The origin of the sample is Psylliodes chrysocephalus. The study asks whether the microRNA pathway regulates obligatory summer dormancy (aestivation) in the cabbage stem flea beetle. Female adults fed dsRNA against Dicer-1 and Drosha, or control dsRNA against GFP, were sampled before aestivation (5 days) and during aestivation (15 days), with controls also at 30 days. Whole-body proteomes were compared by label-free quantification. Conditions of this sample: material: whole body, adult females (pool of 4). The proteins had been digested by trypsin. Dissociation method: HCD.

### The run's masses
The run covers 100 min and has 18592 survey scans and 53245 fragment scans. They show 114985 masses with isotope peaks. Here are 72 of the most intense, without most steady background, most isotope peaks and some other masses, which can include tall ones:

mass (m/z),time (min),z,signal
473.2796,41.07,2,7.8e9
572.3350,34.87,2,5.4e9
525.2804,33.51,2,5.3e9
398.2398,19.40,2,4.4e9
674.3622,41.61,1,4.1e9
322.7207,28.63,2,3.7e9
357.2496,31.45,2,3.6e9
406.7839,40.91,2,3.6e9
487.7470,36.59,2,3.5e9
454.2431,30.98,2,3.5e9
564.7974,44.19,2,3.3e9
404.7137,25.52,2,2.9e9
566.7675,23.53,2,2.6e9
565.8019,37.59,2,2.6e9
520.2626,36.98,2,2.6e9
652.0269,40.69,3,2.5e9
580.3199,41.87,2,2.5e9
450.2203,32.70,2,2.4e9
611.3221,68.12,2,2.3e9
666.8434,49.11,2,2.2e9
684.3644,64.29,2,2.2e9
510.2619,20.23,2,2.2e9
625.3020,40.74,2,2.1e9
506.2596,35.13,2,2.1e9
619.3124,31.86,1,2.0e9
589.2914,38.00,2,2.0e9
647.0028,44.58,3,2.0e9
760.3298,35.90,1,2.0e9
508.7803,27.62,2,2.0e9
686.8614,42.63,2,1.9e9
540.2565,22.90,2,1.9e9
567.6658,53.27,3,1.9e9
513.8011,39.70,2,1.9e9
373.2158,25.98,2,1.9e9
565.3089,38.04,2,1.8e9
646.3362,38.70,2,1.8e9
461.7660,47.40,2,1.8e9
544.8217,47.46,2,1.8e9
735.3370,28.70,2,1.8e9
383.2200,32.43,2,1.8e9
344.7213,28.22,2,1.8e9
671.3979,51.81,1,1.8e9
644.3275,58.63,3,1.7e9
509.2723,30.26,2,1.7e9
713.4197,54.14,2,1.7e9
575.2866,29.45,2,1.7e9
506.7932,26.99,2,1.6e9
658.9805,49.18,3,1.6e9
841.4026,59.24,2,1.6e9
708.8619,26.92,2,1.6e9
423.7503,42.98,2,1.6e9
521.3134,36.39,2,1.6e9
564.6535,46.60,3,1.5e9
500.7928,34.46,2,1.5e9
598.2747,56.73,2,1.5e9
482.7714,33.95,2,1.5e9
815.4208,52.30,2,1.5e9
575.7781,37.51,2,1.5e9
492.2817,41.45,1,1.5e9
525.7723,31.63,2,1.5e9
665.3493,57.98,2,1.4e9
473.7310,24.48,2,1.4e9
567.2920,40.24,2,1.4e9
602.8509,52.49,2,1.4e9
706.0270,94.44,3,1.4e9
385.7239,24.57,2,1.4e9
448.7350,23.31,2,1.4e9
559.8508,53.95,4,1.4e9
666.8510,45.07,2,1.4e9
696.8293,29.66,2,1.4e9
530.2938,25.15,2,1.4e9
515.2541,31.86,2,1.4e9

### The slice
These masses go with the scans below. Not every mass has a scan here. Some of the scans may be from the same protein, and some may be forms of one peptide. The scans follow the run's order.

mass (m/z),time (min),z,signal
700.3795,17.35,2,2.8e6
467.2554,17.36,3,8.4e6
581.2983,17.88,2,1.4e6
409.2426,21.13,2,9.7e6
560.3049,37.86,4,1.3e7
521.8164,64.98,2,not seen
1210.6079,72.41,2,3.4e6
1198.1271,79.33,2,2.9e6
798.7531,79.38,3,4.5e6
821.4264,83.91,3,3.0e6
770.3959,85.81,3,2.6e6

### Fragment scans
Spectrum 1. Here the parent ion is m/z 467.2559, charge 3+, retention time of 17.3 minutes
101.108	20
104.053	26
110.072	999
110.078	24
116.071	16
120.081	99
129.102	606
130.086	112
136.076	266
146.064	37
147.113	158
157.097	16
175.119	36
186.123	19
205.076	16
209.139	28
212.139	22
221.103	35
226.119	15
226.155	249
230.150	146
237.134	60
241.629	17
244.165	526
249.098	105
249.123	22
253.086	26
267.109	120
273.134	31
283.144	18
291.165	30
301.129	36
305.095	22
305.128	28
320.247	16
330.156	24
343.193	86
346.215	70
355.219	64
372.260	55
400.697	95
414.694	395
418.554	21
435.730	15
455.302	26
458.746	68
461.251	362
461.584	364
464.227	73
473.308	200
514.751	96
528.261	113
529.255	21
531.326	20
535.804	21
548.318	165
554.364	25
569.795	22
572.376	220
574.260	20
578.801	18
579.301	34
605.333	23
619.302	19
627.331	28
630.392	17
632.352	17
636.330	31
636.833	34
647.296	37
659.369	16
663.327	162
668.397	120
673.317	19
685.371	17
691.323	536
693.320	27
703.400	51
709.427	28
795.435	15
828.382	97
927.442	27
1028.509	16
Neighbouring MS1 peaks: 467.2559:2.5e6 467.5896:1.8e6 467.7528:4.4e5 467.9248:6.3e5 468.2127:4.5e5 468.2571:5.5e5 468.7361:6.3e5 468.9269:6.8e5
Peptide call: VM[Oxidation]SNHRSVTKPK
Posterior probability: 0.85
Also possible: none of these (prob. 0.15)
Peaks accounted for: {"147.11": "y1 +K", "244.17": "y2 +P", "372.26": "y3 +K", "473.31": "y4 +T", "572.38": "y5 +V", "828.38": "b7", "414.69": "b7^2", "927.44": "b8 +V", "464.23": "b8^2", "514.75": "b9^2 +T", "578.80": "b10^2 +K", "627.33": "b11^2 +P", "129.10": "y1-H2O", "130.09": "y1-NH3", "226.16": "y2-H2O", "455.30": "y4-H2O", "554.36": "y5-H2O", "569.80": "b10-H2O^2", "461.25": "precursor-H2O^3", "212.14": "int. TK-H2O", "230.15": "int. TK", "101.11": "imm(K)", "104.05": "imm(M)", "110.07": "imm(H)", "461.58": "precursor-H2O^3 iso1"}

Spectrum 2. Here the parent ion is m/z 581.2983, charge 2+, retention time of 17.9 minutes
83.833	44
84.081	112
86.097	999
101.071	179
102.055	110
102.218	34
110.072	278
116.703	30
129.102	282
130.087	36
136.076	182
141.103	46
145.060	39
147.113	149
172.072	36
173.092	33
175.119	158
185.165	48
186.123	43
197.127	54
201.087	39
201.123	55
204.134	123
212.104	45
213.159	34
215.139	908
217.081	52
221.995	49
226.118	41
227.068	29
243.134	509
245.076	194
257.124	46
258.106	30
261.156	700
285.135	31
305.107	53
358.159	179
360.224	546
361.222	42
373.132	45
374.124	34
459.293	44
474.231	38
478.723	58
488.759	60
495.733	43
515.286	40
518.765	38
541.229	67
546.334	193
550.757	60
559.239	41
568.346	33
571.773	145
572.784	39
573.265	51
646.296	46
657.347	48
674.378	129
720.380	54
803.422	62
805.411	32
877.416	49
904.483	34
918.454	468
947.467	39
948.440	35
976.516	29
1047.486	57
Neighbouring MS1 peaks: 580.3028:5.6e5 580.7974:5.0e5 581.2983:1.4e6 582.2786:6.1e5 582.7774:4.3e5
Peptide call: unknown

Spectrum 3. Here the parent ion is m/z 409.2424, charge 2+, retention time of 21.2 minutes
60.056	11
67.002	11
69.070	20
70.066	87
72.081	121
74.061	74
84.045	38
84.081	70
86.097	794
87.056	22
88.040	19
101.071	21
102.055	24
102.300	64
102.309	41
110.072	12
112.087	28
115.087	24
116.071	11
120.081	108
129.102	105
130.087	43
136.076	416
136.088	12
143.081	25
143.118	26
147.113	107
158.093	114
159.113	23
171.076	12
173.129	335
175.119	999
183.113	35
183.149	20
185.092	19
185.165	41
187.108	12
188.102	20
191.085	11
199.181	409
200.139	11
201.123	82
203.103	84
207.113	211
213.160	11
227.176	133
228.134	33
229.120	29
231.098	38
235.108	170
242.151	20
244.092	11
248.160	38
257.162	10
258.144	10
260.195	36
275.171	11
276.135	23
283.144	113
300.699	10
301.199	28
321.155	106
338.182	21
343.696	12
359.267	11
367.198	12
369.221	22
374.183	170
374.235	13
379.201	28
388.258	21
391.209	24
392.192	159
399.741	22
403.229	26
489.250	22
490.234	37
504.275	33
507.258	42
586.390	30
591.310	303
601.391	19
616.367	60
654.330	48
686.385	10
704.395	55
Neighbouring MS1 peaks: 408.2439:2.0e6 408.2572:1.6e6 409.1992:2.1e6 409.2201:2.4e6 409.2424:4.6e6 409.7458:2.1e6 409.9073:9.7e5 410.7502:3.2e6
Peptide call: no peptide assigned

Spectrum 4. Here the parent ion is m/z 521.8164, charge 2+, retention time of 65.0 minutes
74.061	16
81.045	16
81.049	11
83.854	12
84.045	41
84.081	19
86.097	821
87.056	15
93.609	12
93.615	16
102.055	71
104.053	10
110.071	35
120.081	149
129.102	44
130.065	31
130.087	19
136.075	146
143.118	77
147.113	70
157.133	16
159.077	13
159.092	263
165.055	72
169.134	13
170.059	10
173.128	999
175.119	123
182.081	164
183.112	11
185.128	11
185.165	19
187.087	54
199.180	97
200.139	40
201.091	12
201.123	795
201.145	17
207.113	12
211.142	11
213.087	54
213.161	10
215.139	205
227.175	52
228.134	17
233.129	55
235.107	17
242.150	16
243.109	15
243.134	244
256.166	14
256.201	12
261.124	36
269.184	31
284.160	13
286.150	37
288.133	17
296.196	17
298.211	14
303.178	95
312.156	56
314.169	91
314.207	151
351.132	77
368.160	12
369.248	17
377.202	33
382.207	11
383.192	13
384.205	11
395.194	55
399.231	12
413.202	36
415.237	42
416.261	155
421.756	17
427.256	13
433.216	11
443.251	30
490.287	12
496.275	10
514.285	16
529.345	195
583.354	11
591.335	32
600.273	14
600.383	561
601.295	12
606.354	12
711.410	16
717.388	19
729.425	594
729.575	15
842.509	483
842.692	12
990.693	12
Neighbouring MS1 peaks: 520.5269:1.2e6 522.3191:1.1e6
Peptide call: SLLEALLQR
Posterior probability: 0.99
Peaks accounted for: {"175.12": "y1 +R", "303.18": "y2 +Q", "416.26": "y3 +L", "529.35": "y4 +L", "600.38": "y5 +A", "729.43": "y6 +E", "842.51": "y7 +L", "421.76": "y7^2", "201.12": "b2 +SL", "314.21": "b3 +L", "443.25": "b4 +E", "514.29": "b5 +A", "286.15": "y2-NH3", "399.23": "y3-NH3", "583.35": "y5-NH3", "711.41": "y6-H2O", "183.11": "b2-H2O", "296.20": "b3-H2O", "496.28": "b5-H2O", "173.13": "a2", "157.13": "int. AL-CO", "185.13": "int. AL", "199.18": "int. LL-CO", "215.14": "int. LE-CO", "227.18": "int. LL", "242.15": "int. LQ", "243.13": "int. LE", "298.21": "int. ALL", "314.17": "int. LEA", "427.26": "int. LLEA", "84.05": "imm(E-H2O)", "86.10": "imm(L/I)", "102.06": "imm(E)"}

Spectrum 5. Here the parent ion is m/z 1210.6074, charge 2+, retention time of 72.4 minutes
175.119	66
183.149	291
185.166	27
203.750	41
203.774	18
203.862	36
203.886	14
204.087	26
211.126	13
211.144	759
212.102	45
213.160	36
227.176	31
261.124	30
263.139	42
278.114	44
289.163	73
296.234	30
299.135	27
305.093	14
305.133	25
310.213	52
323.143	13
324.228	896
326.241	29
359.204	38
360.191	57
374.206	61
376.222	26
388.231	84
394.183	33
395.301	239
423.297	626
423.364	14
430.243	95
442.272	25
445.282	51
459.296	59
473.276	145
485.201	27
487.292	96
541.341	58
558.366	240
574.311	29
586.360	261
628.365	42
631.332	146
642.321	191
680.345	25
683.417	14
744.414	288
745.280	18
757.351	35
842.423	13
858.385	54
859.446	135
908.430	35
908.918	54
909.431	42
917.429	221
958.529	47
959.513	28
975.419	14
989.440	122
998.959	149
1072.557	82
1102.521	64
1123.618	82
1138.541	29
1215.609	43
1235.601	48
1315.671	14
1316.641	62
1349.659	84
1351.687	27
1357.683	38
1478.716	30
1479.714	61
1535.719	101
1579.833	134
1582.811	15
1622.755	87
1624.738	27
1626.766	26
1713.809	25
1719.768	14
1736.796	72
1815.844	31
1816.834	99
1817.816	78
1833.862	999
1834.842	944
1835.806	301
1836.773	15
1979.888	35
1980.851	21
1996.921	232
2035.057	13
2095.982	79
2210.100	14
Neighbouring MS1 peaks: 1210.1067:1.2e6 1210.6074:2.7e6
Peptide call: not identified

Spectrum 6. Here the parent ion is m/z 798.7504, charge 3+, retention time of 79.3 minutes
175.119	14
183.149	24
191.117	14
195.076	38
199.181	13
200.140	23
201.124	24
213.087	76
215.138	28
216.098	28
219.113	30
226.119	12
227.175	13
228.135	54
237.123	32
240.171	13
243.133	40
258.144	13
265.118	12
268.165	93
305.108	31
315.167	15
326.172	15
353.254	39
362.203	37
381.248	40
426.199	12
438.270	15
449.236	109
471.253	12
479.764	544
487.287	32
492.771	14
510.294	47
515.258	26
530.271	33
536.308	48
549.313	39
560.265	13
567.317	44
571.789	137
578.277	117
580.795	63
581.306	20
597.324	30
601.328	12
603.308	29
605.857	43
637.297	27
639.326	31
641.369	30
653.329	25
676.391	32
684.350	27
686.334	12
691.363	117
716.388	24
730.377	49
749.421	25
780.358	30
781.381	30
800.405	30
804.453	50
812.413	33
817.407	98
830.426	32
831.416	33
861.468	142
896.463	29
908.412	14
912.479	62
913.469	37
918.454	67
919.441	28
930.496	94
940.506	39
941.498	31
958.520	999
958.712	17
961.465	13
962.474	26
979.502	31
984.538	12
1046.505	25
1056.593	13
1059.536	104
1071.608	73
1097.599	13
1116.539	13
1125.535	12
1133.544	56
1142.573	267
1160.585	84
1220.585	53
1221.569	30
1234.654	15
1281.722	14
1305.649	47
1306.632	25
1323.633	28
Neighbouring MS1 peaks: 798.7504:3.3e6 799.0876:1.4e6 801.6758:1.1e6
Peptide call: YPIINESIETYLPGLIESSQK
Posterior probability: 0.99
Peaks accounted for: {"362.20": "y3 +SQK", "449.24": "y4 +S", "578.28": "y5 +E", "691.36": "y6 +I", "804.45": "y7 +L", "861.47": "y8 +G", "958.52": "y9 +P", "479.76": "y9^2", "1071.61": "y10 +L", "536.31": "y10^2", "487.29": "b4", "601.33": "b5 +N", "730.38": "b6 +E", "817.41": "b7 +S", "930.50": "b8 +I", "1059.54": "b9 +E", "1160.59": "b10 +T", "258.14": "y2-NH3", "560.27": "y5-H2O", "940.51": "y9-H2O", "941.50": "y9-NH3", "471.25": "y9-NH3^2", "912.48": "b8-H2O", "913.47": "b8-NH3", "1142.57": "b10-H2O", "1305.65": "b11-H2O", "1306.63": "b11-NH3", "199.18": "int. II-CO", "200.14": "int. IN-CO", "201.12": "int. SI", "215.14": "int. IE-CO", "216.10": "int. SQ", "227.18": "int. II", "228.14": "int. IN", "237.12": "int. TY-CO", "243.13": "int. IE", "265.12": "int. TY", "268.17": "int. LPG", "381.25": "int. LPGL", "438.27": "int. PIIN", "510.29": "int. PGLIE", "567.32": "int. PIINE", "597.32": "int. PGLIES"}

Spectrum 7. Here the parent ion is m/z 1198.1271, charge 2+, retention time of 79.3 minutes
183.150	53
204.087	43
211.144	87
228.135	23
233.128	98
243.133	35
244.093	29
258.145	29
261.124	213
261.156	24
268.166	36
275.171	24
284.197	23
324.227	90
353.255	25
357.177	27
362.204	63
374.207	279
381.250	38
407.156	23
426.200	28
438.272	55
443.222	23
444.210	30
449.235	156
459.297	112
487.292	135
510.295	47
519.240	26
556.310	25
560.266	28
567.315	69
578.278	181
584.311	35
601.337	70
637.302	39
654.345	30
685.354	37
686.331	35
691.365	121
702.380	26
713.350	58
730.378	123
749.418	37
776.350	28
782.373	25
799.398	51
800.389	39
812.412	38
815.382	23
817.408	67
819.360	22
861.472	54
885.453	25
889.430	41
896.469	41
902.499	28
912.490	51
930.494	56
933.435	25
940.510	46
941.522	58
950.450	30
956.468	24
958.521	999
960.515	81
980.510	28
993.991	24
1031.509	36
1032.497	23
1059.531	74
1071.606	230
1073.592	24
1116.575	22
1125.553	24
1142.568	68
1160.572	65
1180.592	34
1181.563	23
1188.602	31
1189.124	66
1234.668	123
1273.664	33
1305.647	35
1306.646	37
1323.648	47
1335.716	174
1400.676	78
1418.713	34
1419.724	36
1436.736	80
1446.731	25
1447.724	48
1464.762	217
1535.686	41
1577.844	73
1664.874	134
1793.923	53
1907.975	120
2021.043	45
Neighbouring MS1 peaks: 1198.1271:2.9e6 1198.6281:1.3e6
Peptide call: YPIINESIETYLPGLIESSQK picked at isotope +1
Posterior probability: 0.99
Peaks accounted for: {"275.17": "y2 +QK", "362.20": "y3 +S", "449.24": "y4 +S", "578.28": "y5 +E", "691.37": "y6 +I", "861.47": "y8 +GL", "958.52": "y9 +P", "1071.61": "y10 +L", "1234.67": "y11 +Y", "1335.72": "y12 +T", "1464.76": "y13 +E", "1577.84": "y14 +I", "1664.87": "y15 +S", "1793.92": "y16 +E", "1907.98": "y17 +N", "2021.04": "y18 +I", "261.12": "b2 +YP", "374.21": "b3 +I", "487.29": "b4 +I", "601.34": "b5 +N", "730.38": "b6 +E", "817.41": "b7 +S", "930.49": "b8 +I", "1059.53": "b9 +E", "1323.65": "b11 +TY", "1436.74": "b12 +L", "258.15": "y2-NH3", "560.27": "y5-H2O", "940.51": "y9-H2O", "1447.72": "y13-NH3", "584.31": "b5-NH3", "713.35": "b6-NH3", "799.40": "b7-H2O", "800.39": "b7-NH3", "912.49": "b8-H2O", "1142.57": "b10-H2O", "1305.65": "b11-H2O", "1418.71": "b12-H2O", "233.13": "a2", "459.30": "a4", "702.38": "a6", "902.50": "a8", "1189.12": "precursor-NH3^2", "183.15": "int. PI-CO", "211.14": "int. PI", "228.14": "int. IN", "243.13": "int. IE", "244.09": "int. NE", "268.17": "int. LPG", "284.20": "int. GLI", "324.23": "int. PII", "357.18": "int. INE", "381.25": "int. LPGL", "438.27": "int. PIIN", "444.21": "int. INES", "510.30": "int. PGLIE", "567.32": "int. PIINE", "654.35": "int. PIINES", "941.52": "y9-H2O iso1", "1306.65": "b11-H2O iso1", "1419.72": "b12-H2O iso1"}

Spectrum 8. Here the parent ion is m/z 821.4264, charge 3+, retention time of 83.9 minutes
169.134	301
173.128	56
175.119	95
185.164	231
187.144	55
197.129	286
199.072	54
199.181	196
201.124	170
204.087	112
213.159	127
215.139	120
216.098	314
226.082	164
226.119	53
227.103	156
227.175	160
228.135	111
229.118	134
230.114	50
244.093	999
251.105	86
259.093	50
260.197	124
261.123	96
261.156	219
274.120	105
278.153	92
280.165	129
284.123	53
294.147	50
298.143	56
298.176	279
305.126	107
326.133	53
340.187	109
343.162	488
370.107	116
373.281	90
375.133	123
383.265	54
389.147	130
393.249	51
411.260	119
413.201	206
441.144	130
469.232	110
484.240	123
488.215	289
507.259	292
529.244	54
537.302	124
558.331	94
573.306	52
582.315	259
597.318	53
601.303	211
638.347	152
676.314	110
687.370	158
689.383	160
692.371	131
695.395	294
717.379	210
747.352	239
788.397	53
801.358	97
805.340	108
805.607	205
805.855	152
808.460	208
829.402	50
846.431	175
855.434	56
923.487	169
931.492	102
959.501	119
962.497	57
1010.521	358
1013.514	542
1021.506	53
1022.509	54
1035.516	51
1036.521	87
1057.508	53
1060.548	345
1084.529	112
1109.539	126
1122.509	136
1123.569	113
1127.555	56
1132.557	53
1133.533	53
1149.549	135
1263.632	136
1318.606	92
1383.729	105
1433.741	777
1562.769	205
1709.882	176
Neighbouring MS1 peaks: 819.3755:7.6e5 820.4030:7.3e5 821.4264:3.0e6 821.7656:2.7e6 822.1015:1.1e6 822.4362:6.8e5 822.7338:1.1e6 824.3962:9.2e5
Peptide call: NEVPVTLFEPYIEEIYTHLR
Posterior probability: 0.99
Peaks accounted for: {"175.12": "y1 +R", "689.38": "y5", "931.49": "y7 +EI", "1060.55": "y8 +E", "1433.74": "y11 +PYI", "717.38": "y11^2", "1562.77": "y12 +E", "1709.88": "y13 +F", "855.43": "y13^2", "962.50": "y15^2 +TL", "244.09": "b2 +NE", "343.16": "b3 +V", "846.43": "y13-H2O^2", "226.08": "b2-H2O", "326.13": "b3-NH3", "1109.54": "b10-NH3", "216.10": "a2", "280.17": "int. PVT-H2O", "298.18": "int. PVT", "411.26": "int. PVTL", "558.33": "int. PVTLF", "687.37": "int. PVTLFE"}

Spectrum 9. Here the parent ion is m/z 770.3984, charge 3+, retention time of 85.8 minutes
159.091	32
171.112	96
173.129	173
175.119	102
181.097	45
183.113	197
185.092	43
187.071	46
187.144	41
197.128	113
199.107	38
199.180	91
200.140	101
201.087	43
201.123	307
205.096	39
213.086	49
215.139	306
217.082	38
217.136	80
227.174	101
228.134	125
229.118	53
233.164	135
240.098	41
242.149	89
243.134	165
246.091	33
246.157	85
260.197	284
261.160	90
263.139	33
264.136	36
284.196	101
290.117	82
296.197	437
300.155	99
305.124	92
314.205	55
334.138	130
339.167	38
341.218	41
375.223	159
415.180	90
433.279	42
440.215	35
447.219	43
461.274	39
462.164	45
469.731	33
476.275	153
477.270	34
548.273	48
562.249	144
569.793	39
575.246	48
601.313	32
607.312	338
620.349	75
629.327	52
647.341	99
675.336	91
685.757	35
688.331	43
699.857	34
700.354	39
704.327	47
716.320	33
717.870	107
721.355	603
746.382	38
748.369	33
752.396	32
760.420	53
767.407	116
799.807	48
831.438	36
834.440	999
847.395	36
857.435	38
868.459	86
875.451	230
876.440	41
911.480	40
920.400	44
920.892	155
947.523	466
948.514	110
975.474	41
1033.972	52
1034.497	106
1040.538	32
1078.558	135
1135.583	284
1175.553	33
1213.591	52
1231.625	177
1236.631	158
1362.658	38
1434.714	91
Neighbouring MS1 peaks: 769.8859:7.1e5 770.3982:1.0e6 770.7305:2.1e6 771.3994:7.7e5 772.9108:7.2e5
Peptide call: VTLFGEIDPTTGMIINMTDLK
Posterior probability: 0.99
Peaks accounted for: {"260.20": "y2 +LK", "375.22": "y3 +D", "476.28": "y4 +T", "607.31": "y5 +M", "721.36": "y6 +N", "834.44": "y7 +I", "947.52": "y8 +I", "1078.56": "y9 +M", "1135.58": "y10 +G", "1236.63": "y11 +T", "717.87": "y13^2 +PT", "201.12": "b2 +VT", "314.21": "b3 +L", "461.27": "b4 +F", "647.34": "b6 +GE", "760.42": "b7 +I", "875.45": "b8 +D", "1231.63": "b12", "1362.66": "b13 +M", "704.33": "y6-NH3", "183.11": "b2-H2O", "296.20": "b3-H2O", "629.33": "b6-H2O", "857.44": "b8-H2O", "173.13": "a2", "433.28": "a4", "171.11": "int. PT-CO", "181.10": "int. PT-H2O", "185.09": "int. DP-CO", "187.07": "int. GE", "187.14": "int. TL-CO", "197.13": "int. TL-H2O", "199.11": "int. PT", "199.18": "int. II-CO", "200.14": "int. IN-CO", "205.10": "int. FG", "213.09": "int. DP", "215.14": "int. TL", "217.08": "int. TD", "227.17": "int. II", "228.13": "int. IN", "229.12": "int. ID", "233.16": "int. LF-CO", "243.13": "int. EI", "246.09": "int. NM", "261.16": "int. LF", "290.12": "int. TGM", "300.16": "int. GEI", "334.14": "int. FGE", "341.22": "int. IIN", "415.18": "int. GEID", "462.16": "int. NMTD"}

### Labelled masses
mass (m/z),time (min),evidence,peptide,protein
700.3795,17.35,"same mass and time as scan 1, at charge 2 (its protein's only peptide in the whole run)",VM[Oxidation]SNHRSVTKPK,Uncharacterized protein (A0A9P0CLC9) (rests on one peptide)
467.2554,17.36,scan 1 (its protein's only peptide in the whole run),VM[Oxidation]SNHRSVTKPK,Uncharacterized protein (A0A9P0CLC9) (rests on one peptide)
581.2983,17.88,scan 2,unlabelled,-
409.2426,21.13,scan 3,unlabelled,-
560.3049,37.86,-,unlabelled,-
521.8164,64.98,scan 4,SLLEALLQR,G protein-coupled receptor kinase (A0A9P0CEM9)
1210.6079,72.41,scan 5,unlabelled,-
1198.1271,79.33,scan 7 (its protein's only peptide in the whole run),YPIINESIETYLPGLIESSQK picked at isotope +1,Uncharacterized protein (A0A9P0DFN3) (rests on one peptide)
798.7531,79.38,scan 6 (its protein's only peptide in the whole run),YPIINESIETYLPGLIESSQK,Uncharacterized protein (A0A9P0DFN3) (rests on one peptide)
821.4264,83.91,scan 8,NEVPVTLFEPYIEEIYTHLR,G protein-coupled receptor kinase (A0A9P0CEM9)
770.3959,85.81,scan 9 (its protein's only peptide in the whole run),VTLFGEIDPTTGMIINMTDLK,6-pyruvoyl tetrahydrobiopterin synthase (A0A9P0CJ02) (rests on one peptide)

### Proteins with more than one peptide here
- Scans 4 and 8: 2 peptides of G protein-coupled receptor kinase (PSYICH_LOCUS716, A0A9P0CEM9). These scans cover residues 139-158 and 424-432 of its 687 residues.